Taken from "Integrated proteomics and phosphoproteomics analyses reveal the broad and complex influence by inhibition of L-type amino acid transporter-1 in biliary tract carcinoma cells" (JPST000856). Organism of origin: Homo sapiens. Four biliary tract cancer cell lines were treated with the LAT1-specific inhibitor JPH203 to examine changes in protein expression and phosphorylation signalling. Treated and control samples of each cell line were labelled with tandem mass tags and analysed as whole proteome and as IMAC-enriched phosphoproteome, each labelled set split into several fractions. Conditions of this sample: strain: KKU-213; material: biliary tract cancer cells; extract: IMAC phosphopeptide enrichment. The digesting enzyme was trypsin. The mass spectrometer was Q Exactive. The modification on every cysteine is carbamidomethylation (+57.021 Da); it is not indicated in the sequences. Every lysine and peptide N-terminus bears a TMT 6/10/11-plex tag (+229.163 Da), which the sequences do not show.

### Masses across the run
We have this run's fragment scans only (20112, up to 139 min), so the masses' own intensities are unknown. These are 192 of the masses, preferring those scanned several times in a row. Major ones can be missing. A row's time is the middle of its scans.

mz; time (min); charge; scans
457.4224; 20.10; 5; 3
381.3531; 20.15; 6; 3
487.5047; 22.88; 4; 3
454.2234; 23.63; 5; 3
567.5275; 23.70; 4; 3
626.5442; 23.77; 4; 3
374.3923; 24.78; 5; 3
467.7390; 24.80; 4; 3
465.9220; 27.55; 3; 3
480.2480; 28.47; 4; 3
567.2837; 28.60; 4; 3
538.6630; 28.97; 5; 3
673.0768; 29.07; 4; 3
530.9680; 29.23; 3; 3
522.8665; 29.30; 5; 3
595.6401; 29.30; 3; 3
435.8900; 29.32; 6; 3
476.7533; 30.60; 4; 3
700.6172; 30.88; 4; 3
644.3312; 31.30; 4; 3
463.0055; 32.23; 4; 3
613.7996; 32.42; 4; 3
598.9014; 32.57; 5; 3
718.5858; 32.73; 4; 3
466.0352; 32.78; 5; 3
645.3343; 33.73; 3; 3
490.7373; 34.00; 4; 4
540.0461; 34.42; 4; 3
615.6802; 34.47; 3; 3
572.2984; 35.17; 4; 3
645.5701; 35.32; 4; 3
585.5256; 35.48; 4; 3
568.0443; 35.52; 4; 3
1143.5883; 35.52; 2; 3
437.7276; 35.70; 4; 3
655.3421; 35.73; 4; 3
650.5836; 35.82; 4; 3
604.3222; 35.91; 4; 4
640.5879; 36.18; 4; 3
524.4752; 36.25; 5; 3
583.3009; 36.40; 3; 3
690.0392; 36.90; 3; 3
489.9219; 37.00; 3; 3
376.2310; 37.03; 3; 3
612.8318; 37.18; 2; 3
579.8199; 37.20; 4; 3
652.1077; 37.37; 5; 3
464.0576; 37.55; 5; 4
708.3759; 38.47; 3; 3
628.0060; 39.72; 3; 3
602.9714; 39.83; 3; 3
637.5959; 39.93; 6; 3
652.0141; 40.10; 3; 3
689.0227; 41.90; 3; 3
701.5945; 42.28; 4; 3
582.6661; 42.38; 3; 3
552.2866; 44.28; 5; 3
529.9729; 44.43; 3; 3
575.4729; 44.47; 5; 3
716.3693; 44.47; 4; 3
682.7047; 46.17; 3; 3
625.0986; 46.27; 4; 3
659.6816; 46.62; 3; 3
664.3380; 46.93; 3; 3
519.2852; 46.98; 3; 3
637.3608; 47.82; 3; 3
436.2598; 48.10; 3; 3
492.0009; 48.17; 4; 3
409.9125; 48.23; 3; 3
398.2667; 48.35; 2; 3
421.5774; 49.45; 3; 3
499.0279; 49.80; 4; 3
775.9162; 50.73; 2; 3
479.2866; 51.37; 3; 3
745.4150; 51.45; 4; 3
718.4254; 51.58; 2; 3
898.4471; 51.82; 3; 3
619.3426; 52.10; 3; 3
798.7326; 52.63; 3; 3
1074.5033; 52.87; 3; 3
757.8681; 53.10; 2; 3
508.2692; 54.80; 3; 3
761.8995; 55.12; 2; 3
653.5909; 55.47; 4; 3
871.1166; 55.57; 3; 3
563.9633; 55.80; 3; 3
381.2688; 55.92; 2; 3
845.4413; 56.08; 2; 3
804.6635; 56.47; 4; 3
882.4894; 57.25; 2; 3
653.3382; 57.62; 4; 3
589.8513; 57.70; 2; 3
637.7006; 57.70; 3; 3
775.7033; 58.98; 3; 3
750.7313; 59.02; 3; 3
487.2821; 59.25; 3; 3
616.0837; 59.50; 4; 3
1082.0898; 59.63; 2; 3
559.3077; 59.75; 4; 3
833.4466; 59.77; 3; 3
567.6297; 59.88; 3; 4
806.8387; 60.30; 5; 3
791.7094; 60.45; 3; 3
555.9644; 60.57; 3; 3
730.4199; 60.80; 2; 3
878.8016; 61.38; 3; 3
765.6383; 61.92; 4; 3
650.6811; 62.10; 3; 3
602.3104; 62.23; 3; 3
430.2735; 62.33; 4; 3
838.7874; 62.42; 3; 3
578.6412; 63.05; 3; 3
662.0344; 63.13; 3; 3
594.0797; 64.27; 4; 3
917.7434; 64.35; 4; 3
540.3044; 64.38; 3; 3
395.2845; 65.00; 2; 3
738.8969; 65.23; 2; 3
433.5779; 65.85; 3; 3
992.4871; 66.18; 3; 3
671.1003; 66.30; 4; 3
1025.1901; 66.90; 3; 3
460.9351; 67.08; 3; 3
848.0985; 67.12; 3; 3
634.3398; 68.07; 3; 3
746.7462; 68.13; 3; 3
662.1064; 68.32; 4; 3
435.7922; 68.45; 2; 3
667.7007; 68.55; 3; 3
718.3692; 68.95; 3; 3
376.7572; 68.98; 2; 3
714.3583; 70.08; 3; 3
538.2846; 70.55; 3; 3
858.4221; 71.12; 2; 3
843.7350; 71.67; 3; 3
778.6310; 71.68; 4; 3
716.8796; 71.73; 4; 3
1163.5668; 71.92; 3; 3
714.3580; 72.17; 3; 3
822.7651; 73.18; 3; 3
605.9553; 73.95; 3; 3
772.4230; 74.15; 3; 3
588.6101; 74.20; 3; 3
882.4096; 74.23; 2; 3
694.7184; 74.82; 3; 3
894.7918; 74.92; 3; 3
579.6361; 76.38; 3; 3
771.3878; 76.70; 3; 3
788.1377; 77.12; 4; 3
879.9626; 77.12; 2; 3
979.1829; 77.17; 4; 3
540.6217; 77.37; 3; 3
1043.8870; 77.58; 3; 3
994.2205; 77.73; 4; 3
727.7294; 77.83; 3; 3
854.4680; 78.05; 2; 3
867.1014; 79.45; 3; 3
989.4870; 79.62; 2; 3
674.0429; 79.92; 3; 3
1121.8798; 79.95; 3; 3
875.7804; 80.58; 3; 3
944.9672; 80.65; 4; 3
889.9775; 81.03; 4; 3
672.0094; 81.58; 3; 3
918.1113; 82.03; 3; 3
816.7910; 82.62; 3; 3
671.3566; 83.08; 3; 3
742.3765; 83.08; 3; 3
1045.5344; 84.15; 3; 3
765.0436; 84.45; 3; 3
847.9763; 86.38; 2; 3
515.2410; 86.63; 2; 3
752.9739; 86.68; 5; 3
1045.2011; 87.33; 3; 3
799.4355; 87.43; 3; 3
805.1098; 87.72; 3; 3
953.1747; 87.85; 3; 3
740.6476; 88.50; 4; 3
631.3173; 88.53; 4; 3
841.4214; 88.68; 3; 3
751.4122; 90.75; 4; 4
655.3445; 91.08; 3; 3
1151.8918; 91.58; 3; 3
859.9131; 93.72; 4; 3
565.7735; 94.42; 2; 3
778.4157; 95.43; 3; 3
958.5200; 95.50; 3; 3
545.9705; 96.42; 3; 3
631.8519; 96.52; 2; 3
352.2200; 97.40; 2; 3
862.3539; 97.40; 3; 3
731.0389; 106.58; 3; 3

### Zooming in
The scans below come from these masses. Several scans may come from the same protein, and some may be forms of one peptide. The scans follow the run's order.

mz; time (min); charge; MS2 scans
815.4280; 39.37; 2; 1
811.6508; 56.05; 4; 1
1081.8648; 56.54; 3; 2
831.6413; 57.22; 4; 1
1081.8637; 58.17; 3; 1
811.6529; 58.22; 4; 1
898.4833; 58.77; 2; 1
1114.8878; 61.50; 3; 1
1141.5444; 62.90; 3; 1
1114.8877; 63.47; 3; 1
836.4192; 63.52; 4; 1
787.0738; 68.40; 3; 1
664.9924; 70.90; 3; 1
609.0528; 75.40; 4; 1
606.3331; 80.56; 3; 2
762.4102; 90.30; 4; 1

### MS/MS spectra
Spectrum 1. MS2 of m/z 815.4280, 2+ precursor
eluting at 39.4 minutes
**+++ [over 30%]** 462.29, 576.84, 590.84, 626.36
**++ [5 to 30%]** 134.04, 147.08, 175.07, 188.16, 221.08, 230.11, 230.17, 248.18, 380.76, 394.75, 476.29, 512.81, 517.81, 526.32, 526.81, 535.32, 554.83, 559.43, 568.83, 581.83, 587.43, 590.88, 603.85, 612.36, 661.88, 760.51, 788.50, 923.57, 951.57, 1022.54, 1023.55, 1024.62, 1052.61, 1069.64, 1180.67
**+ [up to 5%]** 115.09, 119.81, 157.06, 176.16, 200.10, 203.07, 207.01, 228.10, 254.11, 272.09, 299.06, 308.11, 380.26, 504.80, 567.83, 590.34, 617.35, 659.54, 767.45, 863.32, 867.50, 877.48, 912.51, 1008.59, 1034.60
Ranking: {"KGGSYTQAASSD": "99%"}
What each peak is: 134.04 (y1) | 147.08 (internal-SS-CO) | 157.06 (internal-SS-H2O) | 175.07 (internal-SS) | 200.10 (internal-QA) | 203.07 (y2-H2O) | 221.08 (y2) | 230.11 (internal-TQ) | 230.17 (intact tag) | 308.11 (y3) | 517.81 (b6-H2O++) | 526.81 (b6++) | 559.43 (a1) | 581.83 (b7-H2O++) | 587.43 (b1) | 590.84 (b7++) | 617.35 (b8-H2O++) | 626.36 (b8++) | 661.88 (b9++) | 760.51 (a4) | 788.50 (b4) | 923.57 (a5) | 951.57 (b5) | 1024.62 (a6) | 1034.60 (b6-H2O) | 1052.61 (b6) | 1180.67 (b7)

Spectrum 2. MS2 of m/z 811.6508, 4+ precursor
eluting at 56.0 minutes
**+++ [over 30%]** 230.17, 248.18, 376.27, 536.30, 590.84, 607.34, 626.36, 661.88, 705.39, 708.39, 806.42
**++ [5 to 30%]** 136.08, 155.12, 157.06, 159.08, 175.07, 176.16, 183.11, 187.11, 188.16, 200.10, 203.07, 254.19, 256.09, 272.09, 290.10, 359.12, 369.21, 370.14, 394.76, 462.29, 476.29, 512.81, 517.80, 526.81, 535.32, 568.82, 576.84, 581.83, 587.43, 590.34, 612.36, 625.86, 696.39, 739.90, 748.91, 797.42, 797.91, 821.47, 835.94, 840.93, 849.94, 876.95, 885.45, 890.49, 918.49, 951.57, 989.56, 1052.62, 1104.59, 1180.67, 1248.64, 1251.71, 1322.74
Compared with scan 1, the neutral mass is about 1613.73 Da heavier. Recurring here: that scan's b1, b5, b6, b6++, b7, b7++, b8++ and b9++.
Ranking: {"KGGSYTQAASSDSAQGSDVS[Phospho]LTACK": "99%"}
What each peak is: 136.08 (imm Y) | 157.06 (internal-SS-H2O) | 159.08 (internal-AS) | 175.07 (internal-SS) | 200.10 (internal-QA) | 203.07 (internal-SD) | 230.17 (intact tag) | 272.09 (internal-SSD-H2O) | 290.10 (internal-SSD) | 376.27 (y1) | 394.76 (b4++) | 476.29 (b5++) | 517.80 (b6-H2O++) | 526.81 (b6++) | 536.30 (y2) | 581.83 (b7-H2O++) | 587.43 (b1) | 590.84 (b7++) | 607.34 (y3) | 626.36 (b8++) | 661.88 (b9++) | 696.39 (b10-H2O++) | 705.39 (b10++) | 708.39 (y4) | 739.90 (b11-H2O++) | 748.91 (b11++) | 797.42 (b12-H2O++) | 797.91 (b12-NH3++) | 806.42 (b12++) | 821.47 (y5) | 840.93 (b13-H2O++) | 849.94 (b13++) | 885.45 (b14++) | 890.49 (y6-H3PO4) | 951.57 (b5) | 989.56 (y7-H3PO4) | 1052.62 (b6) | 1104.59 (y8-H3PO4) | 1180.67 (b7) | 1248.64 (y10-H3PO4) | 1251.71 (b8) | 1322.74 (b9)

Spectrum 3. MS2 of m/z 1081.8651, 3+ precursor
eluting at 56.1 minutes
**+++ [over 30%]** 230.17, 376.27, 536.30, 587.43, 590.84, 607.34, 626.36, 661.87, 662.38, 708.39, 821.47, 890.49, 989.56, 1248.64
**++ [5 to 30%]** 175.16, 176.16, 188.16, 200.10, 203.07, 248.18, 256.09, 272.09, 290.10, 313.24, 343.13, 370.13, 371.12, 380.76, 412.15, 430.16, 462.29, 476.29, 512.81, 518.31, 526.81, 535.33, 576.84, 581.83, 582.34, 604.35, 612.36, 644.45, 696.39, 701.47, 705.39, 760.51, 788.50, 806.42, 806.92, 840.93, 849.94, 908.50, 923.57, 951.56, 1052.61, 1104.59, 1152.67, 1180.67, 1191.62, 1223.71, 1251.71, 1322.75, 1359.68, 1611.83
Same neutral mass as scan 2, at another charge and at about the same time. The peaks in common include that scan's b10++, b12++, b13++, y1, y2, y3, y4 and y5.
Ranking: {"KGGSYTQAASSDSAQGSDVS[Phospho]LTACK": "99%"}
What each peak is: 200.10 (internal-QA) | 203.07 (internal-SD) | 230.17 (intact tag) | 272.09 (internal-SSD-H2O) | 290.10 (internal-SSD) | 376.27 (y1) | 476.29 (b5++) | 526.81 (b6++) | 536.30 (y2) | 581.83 (b7-H2O++) | 582.34 (b7-H2O++ iso1) | 587.43 (b1) | 590.84 (b7++) | 607.34 (y3) | 626.36 (b8++) | 644.45 (b2) | 661.87 (b9++) | 662.38 (b9++ iso1) | 696.39 (b10-H2O++) | 701.47 (b3) | 705.39 (b10++) | 708.39 (y4) | 760.51 (a4) | 788.50 (b4) | 806.42 (b12++) | 806.92 (b12++ iso1) | 821.47 (y5) | 840.93 (b13-H2O++) | 849.94 (b13++) | 890.49 (y6-H3PO4) | 923.57 (a5) | 951.56 (b5) | 989.56 (y7-H3PO4) | 1052.61 (b6) | 1104.59 (y8-H3PO4) | 1152.67 (a7) | 1180.67 (b7) | 1191.62 (y9-H3PO4) | 1223.71 (a8) | 1248.64 (y10-H3PO4) | 1251.71 (b8) | 1322.75 (b9) | 1611.83 (b12)

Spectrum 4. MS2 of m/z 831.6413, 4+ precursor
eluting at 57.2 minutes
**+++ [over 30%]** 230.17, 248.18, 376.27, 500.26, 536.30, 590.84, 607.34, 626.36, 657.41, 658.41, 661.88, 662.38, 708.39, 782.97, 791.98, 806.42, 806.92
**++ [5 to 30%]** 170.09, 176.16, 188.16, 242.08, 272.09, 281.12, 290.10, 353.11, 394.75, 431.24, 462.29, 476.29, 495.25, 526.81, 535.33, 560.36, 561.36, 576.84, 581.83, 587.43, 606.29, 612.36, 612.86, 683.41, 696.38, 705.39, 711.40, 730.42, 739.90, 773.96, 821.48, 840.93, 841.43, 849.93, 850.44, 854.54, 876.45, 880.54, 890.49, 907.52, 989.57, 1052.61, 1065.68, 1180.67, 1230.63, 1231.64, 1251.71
Against scan 2, this peptide measures about 79.96 Da heavier. The peaks in common include scan 2's b9++, b10++, b12++, y1, y2, y3, y4 and y5.
Ranking: {"KGGSYTQAASSDS[Phospho]AQGSDVS[Phospho]LTACK": "60%", "KGGSYTQAASSDSAQGS[Phospho]DVS[Phospho]LTACK": "20%", "KGGSYTQAASS[Phospho]DSAQGSDVS[Phospho]LTACK": "10%", "KGGSYTQAAS[Phospho]SDSAQGSDVS[Phospho]LTACK": "5%"}
The peaks do not settle the modification site.
What each peak is (first sequence): 230.17 (intact tag) | 272.09 (internal-SSD-H2O) | 290.10 (internal-SSD) | 376.27 (y1) | 394.75 (b4++) | 476.29 (b5++) | 526.81 (b6++) | 536.30 (y2) | 581.83 (b7-H2O++) | 587.43 (b1) | 590.84 (b7++) | 607.34 (y3) | 626.36 (b8++) | 661.88 (b9++) | 662.38 (b9++ iso1) | 696.38 (b10-H2O++) | 705.39 (b10++) | 708.39 (y4) | 739.90 (b11-H2O++) | 806.42 (b12++) | 806.92 (b12++ iso1) | 821.48 (y5) | 840.93 (b13-H3PO4++) | 841.43 (b13-H3PO4++ iso1) | 876.45 (b14-H3PO4++) | 890.49 (y6-H3PO4) | 989.57 (y7-H3PO4) | 1052.61 (b6) | 1180.67 (b7) | 1251.71 (b8)

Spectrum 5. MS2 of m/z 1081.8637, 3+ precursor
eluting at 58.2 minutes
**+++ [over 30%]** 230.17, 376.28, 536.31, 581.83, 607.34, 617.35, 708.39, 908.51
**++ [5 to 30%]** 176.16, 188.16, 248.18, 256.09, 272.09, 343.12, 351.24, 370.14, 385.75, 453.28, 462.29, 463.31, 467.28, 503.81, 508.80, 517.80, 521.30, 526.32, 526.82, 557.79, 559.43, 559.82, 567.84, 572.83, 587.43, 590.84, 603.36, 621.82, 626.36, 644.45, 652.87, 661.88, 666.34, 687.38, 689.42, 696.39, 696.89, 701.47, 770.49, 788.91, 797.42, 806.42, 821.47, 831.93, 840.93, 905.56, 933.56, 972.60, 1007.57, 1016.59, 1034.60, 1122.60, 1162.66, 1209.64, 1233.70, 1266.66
Same precursor as scan 3, but 2 min later. A modification may sit on another residue here, which would move the fragments between the two sites. The peaks in common include that scan's b1, b2, b3, y1, y2, y3, y4 and y5.
Ranking: {"KGGS[Phospho]YTQAASSDSAQGSDVSLTACK": "98%"}
What each peak is: 230.17 (intact tag) | 351.24 (b3++) | 376.28 (y1) | 385.75 (b4-H3PO4++) | 467.28 (b5-H3PO4++) | 517.80 (b6-H3PO4++) | 536.31 (y2) | 557.79 (b6-H2O++) | 559.43 (a1) | 581.83 (b7-H3PO4++) | 587.43 (b1) | 607.34 (y3) | 617.35 (b8-H3PO4++) | 621.82 (b7-H2O++) | 644.45 (b2) | 652.87 (b9-H3PO4++) | 666.34 (b8++) | 696.39 (b10-H3PO4++) | 696.89 (b10-H3PO4++ iso1) | 701.47 (b3) | 708.39 (y4) | 770.49 (b4-H3PO4) | 797.42 (b12-H3PO4++) | 821.47 (y5) | 840.93 (b13-H3PO4++) | 908.51 (y6) | 933.56 (b5-H3PO4) | 1007.57 (y7) | 1034.60 (b6-H3PO4) | 1122.60 (y8) | 1162.66 (b7-H3PO4) | 1209.64 (y9) | 1233.70 (b8-H3PO4) | 1266.66 (y10)

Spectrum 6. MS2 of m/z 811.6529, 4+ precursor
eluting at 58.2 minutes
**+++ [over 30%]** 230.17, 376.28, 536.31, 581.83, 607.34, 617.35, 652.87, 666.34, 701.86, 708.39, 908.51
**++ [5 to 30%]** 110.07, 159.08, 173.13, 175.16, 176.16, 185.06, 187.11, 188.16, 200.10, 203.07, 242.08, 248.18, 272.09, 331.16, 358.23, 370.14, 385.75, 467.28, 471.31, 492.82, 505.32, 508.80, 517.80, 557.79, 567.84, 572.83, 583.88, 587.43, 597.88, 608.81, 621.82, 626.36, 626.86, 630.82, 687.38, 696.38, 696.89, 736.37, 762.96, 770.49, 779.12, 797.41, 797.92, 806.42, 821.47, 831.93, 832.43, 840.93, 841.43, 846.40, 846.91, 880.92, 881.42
The same precursor as scan 2, but 2 min later. A modification may sit on another residue here, which would move the fragments between the two sites. The peaks in common include scan 2's b1, y1, y2, y3, y4 and y5.
Ranking: {"KGGS[Phospho]YTQAASSDSAQGSDVSLTACK": "98%"}
What each peak is: 159.08 (internal-AS) | 185.06 (internal-SD-H2O) | 187.11 (internal-VS) | 200.10 (internal-QA) | 203.07 (internal-SD) | 230.17 (intact tag) | 376.28 (y1) | 385.75 (b4-H3PO4++) | 467.28 (b5-H3PO4++) | 517.80 (b6-H3PO4++) | 536.31 (y2) | 557.79 (b6-H2O++) | 581.83 (b7-H3PO4++) | 587.43 (b1) | 607.34 (y3) | 617.35 (b8-H3PO4++) | 621.82 (b7-H2O++) | 630.82 (b7++) | 652.87 (b9-H3PO4++) | 666.34 (b8++) | 696.38 (b10-H3PO4++) | 696.89 (b10-H3PO4++ iso1) | 701.86 (b9++) | 708.39 (y4) | 736.37 (b10-H2O++) | 770.49 (b4-H3PO4) | 797.41 (b12-H3PO4++) | 797.92 (b12-H3PO4++ iso1) | 821.47 (y5) | 840.93 (b13-H3PO4++) | 841.43 (b13-H3PO4++ iso1) | 846.40 (b12++) | 846.91 (b12++ iso1) | 880.92 (b13-H2O++) | 881.42 (b13-H2O++ iso1) | 908.51 (y6)

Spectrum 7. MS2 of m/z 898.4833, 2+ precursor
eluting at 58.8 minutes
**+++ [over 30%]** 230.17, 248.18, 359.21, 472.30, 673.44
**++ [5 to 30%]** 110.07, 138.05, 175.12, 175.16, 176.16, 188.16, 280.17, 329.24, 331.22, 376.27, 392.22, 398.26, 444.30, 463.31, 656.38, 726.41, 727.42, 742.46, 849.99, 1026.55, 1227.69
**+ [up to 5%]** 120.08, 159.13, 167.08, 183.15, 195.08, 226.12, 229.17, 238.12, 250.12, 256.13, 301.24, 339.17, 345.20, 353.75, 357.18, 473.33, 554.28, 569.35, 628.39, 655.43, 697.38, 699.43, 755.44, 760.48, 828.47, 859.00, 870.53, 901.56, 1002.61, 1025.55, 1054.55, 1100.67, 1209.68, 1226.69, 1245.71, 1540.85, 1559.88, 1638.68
Ranking: {"EIPSATQS[Phospho]PISK": "90%", "EIPSAT[Phospho]QSPISK": "10%"}
The peaks do not settle the modification site.
What each peak is (first sequence): 230.17 (intact tag) | 238.12 (internal-PSA-H2O) | 256.13 (internal-PSA) | 331.22 (a1) | 357.18 (internal-PSAT) | 359.21 (b1) | 376.27 (y1) | 444.30 (a2) | 463.31 (y2) | 472.30 (b2) | 569.35 (b3) | 628.39 (a4) | 655.43 (y4-H2O) | 656.38 (b4) | 673.44 (y4) | 699.43 (a5) | 727.42 (b5) | 742.46 (y5-H3PO4) | 828.47 (b6) | 870.53 (y6-H3PO4) | 1025.55 (b8-H3PO4) | 1226.69 (y10-H3PO4)

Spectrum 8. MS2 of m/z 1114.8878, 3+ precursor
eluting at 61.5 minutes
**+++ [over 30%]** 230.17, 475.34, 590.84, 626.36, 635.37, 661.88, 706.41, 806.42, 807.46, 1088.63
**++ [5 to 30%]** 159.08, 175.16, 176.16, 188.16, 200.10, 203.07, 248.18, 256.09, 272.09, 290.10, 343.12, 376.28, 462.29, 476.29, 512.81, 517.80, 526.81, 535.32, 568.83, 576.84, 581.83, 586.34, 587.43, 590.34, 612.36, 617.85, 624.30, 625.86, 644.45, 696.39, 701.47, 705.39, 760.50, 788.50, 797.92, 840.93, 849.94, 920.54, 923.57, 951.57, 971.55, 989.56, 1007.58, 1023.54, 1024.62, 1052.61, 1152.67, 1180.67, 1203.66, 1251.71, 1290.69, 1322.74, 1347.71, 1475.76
Against scan 6, this peptide measures about 99.06 Da heavier. The peaks in common include that scan's b1. Moved by the same mass: scan 6's y1 to 475.34 (y2 here), y2 to 635.37 (y3 here), y3 to 706.41 (y4 here), y4 to 807.46 (y5 here), y5 to 920.54 (y6 here).
Ranking: {"KGGSYTQAASSDSAQGSDVS[Phospho]LTACKV": "95%"}
What each peak is: 159.08 (internal-AS) | 200.10 (internal-QA) | 203.07 (internal-SD) | 230.17 (intact tag) | 272.09 (internal-SSD-H2O) | 290.10 (internal-SSD) | 475.34 (y2) | 476.29 (b5++) | 517.80 (b6-H2O++) | 526.81 (b6++) | 581.83 (b7-H2O++) | 587.43 (b1) | 590.84 (b7++) | 617.85 (b8-NH3++) | 626.36 (b8++) | 635.37 (y3) | 644.45 (b2) | 661.88 (b9++) | 696.39 (b10-H2O++) | 701.47 (b3) | 705.39 (b10++) | 706.41 (y4) | 760.50 (a4) | 788.50 (b4) | 806.42 (b12++) | 807.46 (y5) | 840.93 (b13-H2O++) | 849.94 (b13++) | 920.54 (y6) | 923.57 (a5) | 951.57 (b5) | 989.56 (y7-H3PO4) | 1024.62 (a6) | 1052.61 (b6) | 1088.63 (y8-H3PO4) | 1152.67 (a7) | 1180.67 (b7) | 1203.66 (y9-H3PO4) | 1251.71 (b8) | 1290.69 (y10-H3PO4) | 1322.74 (b9) | 1347.71 (y11-H3PO4) | 1475.76 (y12-H3PO4)

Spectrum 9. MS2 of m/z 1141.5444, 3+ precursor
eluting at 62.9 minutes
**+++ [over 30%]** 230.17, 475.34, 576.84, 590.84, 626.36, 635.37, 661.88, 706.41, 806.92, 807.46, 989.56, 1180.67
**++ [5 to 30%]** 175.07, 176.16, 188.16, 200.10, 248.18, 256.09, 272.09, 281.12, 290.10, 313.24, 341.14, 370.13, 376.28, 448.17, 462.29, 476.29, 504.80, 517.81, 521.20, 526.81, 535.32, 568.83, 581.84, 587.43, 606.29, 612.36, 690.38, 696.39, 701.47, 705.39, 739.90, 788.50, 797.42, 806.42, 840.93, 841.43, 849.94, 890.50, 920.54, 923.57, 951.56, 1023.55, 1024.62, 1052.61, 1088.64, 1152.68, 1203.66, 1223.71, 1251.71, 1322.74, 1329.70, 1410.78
Ranking: {"KGGSYTQAASSDSAQGS[Phospho]DVS[Phospho]LTACKV": "45%", "KGGSYTQAASSDS[Phospho]AQGSDVS[Phospho]LTACKV": "25%", "KGGSYTQAASS[Phospho]DSAQGSDVS[Phospho]LTACKV": "25%", "KGGSYTQAAS[Phospho]SDSAQGSDVS[Phospho]LTACKV": "5%"}
The peaks do not settle the modification site.
What each peak is (first sequence): 175.07 (internal-SS) | 200.10 (internal-QA) | 230.17 (intact tag) | 272.09 (internal-SSD-H2O) | 290.10 (internal-SSD) | 475.34 (y2) | 476.29 (b5++) | 517.81 (b6-H2O++) | 526.81 (b6++) | 581.84 (b7-H2O++) | 587.43 (b1) | 590.84 (b7++) | 626.36 (b8++) | 635.37 (y3) | 661.88 (b9++) | 690.38 (internal-TACK) | 696.39 (b10-H2O++) | 701.47 (b3) | 705.39 (b10++) | 706.41 (y4) | 739.90 (b11-H2O++) | 788.50 (b4) | 797.42 (b12-H2O++) | 806.42 (b12++) | 806.92 (b12++ iso1) | 807.46 (y5) | 840.93 (b13-H2O++) | 841.43 (b13-NH3++) | 849.94 (b13++) | 920.54 (y6) | 923.57 (a5) | 951.56 (b5) | 989.56 (y7-H3PO4) | 1024.62 (a6) | 1052.61 (b6) | 1088.64 (y8-H3PO4) | 1152.68 (a7) | 1180.67 (b7) | 1203.66 (y9-H3PO4) | 1223.71 (a8) | 1251.71 (b8) | 1322.74 (b9)

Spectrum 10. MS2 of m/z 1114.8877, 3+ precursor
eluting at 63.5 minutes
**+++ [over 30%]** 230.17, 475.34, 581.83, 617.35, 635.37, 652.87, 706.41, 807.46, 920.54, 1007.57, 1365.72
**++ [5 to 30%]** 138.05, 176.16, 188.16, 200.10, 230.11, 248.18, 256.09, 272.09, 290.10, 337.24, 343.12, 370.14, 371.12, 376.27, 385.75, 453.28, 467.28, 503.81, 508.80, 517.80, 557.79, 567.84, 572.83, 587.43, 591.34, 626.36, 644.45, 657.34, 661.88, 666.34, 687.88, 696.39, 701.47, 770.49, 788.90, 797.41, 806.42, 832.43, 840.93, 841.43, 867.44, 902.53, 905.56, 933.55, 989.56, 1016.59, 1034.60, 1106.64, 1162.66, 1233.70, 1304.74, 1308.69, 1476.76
The same precursor as scan 8, but 2 min later. A modification may sit on another residue here, which would move the fragments between the two sites. Shared peaks include that scan's b1, b2, b3, y2, y3, y4, y5 and y6.
Ranking: {"KGGS[Phospho]YTQAASSDSAQGSDVSLTACKV": "99%"}
What each peak is: 200.10 (internal-QA) | 230.11 (internal-TQ) | 230.17 (intact tag) | 272.09 (internal-SSD-H2O) | 290.10 (internal-SSD) | 385.75 (b4-H3PO4++) | 467.28 (b5-H3PO4++) | 475.34 (y2) | 517.80 (b6-H3PO4++) | 557.79 (b6-H2O++) | 581.83 (b7-H3PO4++) | 587.43 (b1) | 617.35 (b8-H3PO4++) | 635.37 (y3) | 644.45 (b2) | 652.87 (b9-H3PO4++) | 657.34 (b8-H2O++) | 666.34 (b8++) | 696.39 (b10-H3PO4++) | 701.47 (b3) | 706.41 (y4) | 770.49 (b4-H3PO4) | 797.41 (b12-H3PO4++) | 807.46 (y5) | 840.93 (b13-H3PO4++) | 841.43 (b13-H3PO4++ iso1) | 902.53 (y6-H2O) | 920.54 (y6) | 933.55 (b5-H3PO4) | 989.56 (y7-H2O) | 1007.57 (y7) | 1034.60 (b6-H3PO4) | 1106.64 (y8) | 1162.66 (b7-H3PO4) | 1233.70 (b8-H3PO4) | 1304.74 (b9-H3PO4) | 1308.69 (y10) | 1365.72 (y11) | 1476.76 (y12-NH3)

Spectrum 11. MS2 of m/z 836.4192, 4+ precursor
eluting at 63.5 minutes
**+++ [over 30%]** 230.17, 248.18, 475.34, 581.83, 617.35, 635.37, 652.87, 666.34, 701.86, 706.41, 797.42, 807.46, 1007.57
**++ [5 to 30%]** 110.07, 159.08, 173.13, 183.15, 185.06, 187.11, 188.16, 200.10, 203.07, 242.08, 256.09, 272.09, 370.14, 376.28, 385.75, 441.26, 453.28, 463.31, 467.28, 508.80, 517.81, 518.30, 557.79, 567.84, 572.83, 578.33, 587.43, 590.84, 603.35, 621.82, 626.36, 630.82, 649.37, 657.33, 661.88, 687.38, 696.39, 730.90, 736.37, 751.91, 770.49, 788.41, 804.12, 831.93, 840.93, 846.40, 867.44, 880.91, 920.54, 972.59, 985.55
The same neutral mass as scan 8, at another charge, but 2 min later. A modification may sit on another residue here, which would move the fragments between the two sites. Recurring here: that scan's b1, y2, y3, y4, y5 and y6.
Ranking: {"KGGS[Phospho]YTQAASSDSAQGSDVSLTACKV": "98%"}
What each peak is: 159.08 (internal-AS) | 185.06 (internal-SD-H2O) | 187.11 (internal-VS) | 200.10 (internal-QA) | 203.07 (internal-SD) | 230.17 (intact tag) | 385.75 (b4-H3PO4++) | 467.28 (b5-H3PO4++) | 475.34 (y2) | 517.81 (b6-H3PO4++) | 518.30 (internal-CK) | 557.79 (b6-H2O++) | 581.83 (b7-H3PO4++) | 587.43 (b1) | 617.35 (b8-H3PO4++) | 621.82 (b7-H2O++) | 630.82 (b7++) | 635.37 (y3) | 652.87 (b9-H3PO4++) | 657.33 (b8-H2O++) | 666.34 (b8++) | 696.39 (b10-H3PO4++) | 701.86 (b9++) | 706.41 (y4) | 736.37 (b10-H2O++) | 770.49 (b4-H3PO4) | 797.42 (b12-H3PO4++) | 807.46 (y5) | 840.93 (b13-H3PO4++) | 846.40 (b12++) | 880.91 (b13-H2O++) | 920.54 (y6) | 1007.57 (y7)

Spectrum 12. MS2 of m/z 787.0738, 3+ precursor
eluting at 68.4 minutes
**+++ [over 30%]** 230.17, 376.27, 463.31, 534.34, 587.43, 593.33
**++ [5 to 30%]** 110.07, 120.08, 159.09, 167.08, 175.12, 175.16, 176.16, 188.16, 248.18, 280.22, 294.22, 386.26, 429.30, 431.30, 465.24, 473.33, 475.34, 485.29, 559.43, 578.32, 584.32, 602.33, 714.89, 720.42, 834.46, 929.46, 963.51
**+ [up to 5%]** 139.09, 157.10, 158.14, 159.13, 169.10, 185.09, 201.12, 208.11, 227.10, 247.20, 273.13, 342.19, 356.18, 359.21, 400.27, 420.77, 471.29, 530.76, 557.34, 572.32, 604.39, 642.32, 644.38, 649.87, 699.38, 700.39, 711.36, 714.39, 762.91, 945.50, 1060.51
Ranking: {"KPSS[Phospho]ETDIENWASK": "90%", "KPS[Phospho]SETDIENWASK": "5%"}
The peaks do not settle the modification site.
What each peak is (first sequence): 157.10 (internal-PS-CO) | 159.09 (imm W) | 167.08 (internal-PS-H2O) | 185.09 (internal-PS) | 230.17 (intact tag) | 294.22 (b1++) | 376.27 (y1) | 386.26 (b3++) | 420.77 (b4-H3PO4++) | 463.31 (y2) | 485.29 (b5-H3PO4++) | 534.34 (y3) | 559.43 (a1) | 587.43 (b1) | 593.33 (b7-H3PO4++) | 642.32 (b7++) | 649.87 (b8-H3PO4++) | 711.36 (y10++) | 714.39 (b9-H3PO4++) | 714.89 (b9-H3PO4++ iso1) | 720.42 (y4) | 834.46 (y5) | 945.50 (y6-H2O) | 963.51 (y6)

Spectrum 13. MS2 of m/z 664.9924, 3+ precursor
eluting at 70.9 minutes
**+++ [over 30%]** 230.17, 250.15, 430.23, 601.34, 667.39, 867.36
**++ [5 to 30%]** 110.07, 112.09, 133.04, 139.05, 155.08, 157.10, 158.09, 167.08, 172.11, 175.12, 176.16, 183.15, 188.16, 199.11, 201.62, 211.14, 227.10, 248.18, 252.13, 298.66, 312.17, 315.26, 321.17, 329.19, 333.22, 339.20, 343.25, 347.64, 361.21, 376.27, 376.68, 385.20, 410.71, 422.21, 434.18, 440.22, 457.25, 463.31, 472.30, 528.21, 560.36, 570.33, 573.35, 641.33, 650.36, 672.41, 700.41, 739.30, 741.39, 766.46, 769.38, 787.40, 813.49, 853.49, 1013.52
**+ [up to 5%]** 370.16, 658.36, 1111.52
Ranking: {"MS[Phospho]PNQLCSVPLQPGR": "99%"}
What each peak is: 112.09 (imm R-NH3) | 133.04 (imm C(cam)) | 155.08 (internal-PG) | 158.09 (y1-NH3) | 175.12 (y1) | 183.15 (internal-PL-CO) | 211.14 (internal-PL) | 230.17 (intact tag) | 312.17 (y3-NH3) | 329.19 (y3) | 333.22 (a1) | 339.20 (internal-PLQ) | 361.21 (b1) | 430.23 (b2-H3PO4) | 440.22 (y4-NH3) | 457.25 (y4) | 528.21 (b2) | 570.33 (y5) | 641.33 (b4-H3PO4) | 650.36 (y6-NH3) | 667.39 (y6) | 739.30 (b4) | 766.46 (y7) | 769.38 (b5-H3PO4) | 853.49 (y8) | 867.36 (b5) | 1013.52 (y9)

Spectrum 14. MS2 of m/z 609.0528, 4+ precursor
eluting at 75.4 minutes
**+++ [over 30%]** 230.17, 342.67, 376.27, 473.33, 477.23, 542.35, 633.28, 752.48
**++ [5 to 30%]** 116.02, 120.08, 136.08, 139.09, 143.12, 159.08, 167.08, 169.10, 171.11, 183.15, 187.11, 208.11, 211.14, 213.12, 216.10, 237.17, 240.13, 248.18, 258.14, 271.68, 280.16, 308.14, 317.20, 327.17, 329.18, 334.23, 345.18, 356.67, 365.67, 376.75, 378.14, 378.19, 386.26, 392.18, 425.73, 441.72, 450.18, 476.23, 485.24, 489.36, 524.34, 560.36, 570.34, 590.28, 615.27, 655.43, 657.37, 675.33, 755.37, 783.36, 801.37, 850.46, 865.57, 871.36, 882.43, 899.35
Ranking: {"SCSS[Phospho]PAVSAVSQLPLS[Phospho]PK": "70%", "SCS[Phospho]SPAVSAVSQLPLS[Phospho]PK": "25%"}
The peaks do not settle the modification site.
What each peak is (first sequence): 143.12 (internal-AV-CO) | 159.08 (internal-SA) | 169.10 (internal-PA) | 171.11 (internal-AV) | 183.15 (internal-LP-CO) | 187.11 (internal-VS) | 211.14 (internal-LP) | 216.10 (internal-SQ) | 230.17 (intact tag) | 237.17 (y2++) | 240.13 (internal-AVS-H2O) | 258.14 (internal-AVS) | 271.68 (y3-H3PO4++) | 317.20 (b1) | 329.18 (internal-SQL) | 345.18 (internal-SAVS) | 376.27 (y1) | 376.75 (y5-H3PO4++) | 378.14 (internal-PLS[Phospho]) | 425.73 (y5++) | 473.33 (y2) | 477.23 (b2) | 542.35 (y3-H3PO4) | 633.28 (b4-H3PO4) | 655.43 (y4-H3PO4) | 752.48 (y5-H3PO4) | 801.37 (b6-H3PO4) | 850.46 (y5) | 865.57 (y6-H3PO4) | 871.36 (a6) | 899.35 (b6)

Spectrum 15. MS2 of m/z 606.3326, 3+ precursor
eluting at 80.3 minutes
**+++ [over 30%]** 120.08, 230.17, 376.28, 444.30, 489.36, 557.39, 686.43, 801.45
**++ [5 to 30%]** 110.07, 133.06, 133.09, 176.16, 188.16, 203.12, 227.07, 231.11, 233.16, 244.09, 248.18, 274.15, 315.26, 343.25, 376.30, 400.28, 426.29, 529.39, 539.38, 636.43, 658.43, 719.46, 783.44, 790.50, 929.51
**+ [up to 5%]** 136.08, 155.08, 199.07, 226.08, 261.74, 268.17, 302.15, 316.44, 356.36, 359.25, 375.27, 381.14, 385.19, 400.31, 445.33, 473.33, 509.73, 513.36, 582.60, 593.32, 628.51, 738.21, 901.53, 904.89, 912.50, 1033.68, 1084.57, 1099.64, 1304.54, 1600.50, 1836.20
Ranking: {"LTLEDQAT[Phospho]FIK": "99%"}
What each peak is: 120.08 (imm F) | 230.17 (intact tag) | 244.09 (internal-DQ) | 315.26 (a1) | 343.25 (b1) | 359.25 (y1-NH3) | 376.28 (y1) | 426.29 (b2-H2O) | 444.30 (b2) | 489.36 (y2) | 529.39 (a3) | 539.38 (b3-H2O) | 557.39 (b3) | 636.43 (y3) | 658.43 (a4) | 686.43 (b4) | 719.46 (y4-H3PO4) | 783.44 (b5-H2O) | 790.50 (y5-H3PO4) | 801.45 (b5) | 929.51 (b6)

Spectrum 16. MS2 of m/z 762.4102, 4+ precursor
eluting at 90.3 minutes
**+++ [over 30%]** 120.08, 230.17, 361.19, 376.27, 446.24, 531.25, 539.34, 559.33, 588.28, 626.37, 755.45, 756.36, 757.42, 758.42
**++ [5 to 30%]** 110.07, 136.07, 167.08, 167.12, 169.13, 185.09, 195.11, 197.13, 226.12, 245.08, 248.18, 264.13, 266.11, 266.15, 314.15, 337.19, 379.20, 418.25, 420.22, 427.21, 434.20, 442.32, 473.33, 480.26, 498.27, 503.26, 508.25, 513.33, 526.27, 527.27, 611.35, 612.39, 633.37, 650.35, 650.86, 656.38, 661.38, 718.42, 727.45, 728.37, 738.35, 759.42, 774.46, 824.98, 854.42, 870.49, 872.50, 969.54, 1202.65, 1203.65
Ranking: {"SELPVVDETTTLLNERNS[Phospho]LLHK": "98%"}
What each peak is: 110.07 (imm H) | 230.17 (intact tag) | 376.27 (y1) | 418.25 (a2) | 446.24 (b2) | 513.33 (y2) | 559.33 (b3) | 650.35 (y14+++) | 656.38 (b4) | 661.38 (y9-H3PO4++) | 727.45 (a5) | 755.45 (b5) | 774.46 (y11-H3PO4++) | 824.98 (y12-H3PO4++) | 969.54 (b7)

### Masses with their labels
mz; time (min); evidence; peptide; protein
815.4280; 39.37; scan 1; KGGSYTQAASSD; HLA-A
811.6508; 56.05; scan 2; KGGSYTQAASSDSAQGSDVS[Phospho]LTACK; HLA-A
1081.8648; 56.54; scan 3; KGGSYTQAASSDSAQGSDVS[Phospho]LTACK; HLA-A
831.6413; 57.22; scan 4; KGGSYTQAASSDS[Phospho]AQGSDVS[Phospho]LTACK (site uncertain); HLA-A
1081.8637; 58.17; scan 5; KGGS[Phospho]YTQAASSDSAQGSDVSLTACK; HLA-A
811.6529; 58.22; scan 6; KGGS[Phospho]YTQAASSDSAQGSDVSLTACK; HLA-A
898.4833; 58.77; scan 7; EIPSATQS[Phospho]PISK (site uncertain); MYBBP1A
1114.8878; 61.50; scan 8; KGGSYTQAASSDSAQGSDVS[Phospho]LTACKV; HLA-A
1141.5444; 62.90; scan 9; KGGSYTQAASSDSAQGS[Phospho]DVS[Phospho]LTACKV (site uncertain); HLA-A
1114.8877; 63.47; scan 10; KGGS[Phospho]YTQAASSDSAQGSDVSLTACKV; HLA-A
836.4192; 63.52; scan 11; KGGS[Phospho]YTQAASSDSAQGSDVSLTACKV; HLA-A
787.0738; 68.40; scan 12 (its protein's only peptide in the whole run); KPSS[Phospho]ETDIENWASK (site uncertain); ARHGAP39 (rests on one peptide)
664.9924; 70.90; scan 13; MS[Phospho]PNQLCSVPLQPGR; PATL1
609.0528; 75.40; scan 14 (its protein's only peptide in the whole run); SCSS[Phospho]PAVSAVSQLPLS[Phospho]PK (site uncertain); ICE1 (rests on one peptide)
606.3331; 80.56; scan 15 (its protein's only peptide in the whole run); LTLEDQAT[Phospho]FIK; DAG1 (rests on one peptide)
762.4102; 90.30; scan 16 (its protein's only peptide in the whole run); SELPVVDETTTLLNERNS[Phospho]LLHK; CNNM4 (rests on one peptide)

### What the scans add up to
- Scans 1, 2, 3, 4, 5, 6, 8, 9, 10 and 11: 3 peptides of HLA class I histocompatibility antigen, A alpha chain (HLA-A, P04439). These scans cover residues 340-365 of its 365 residues.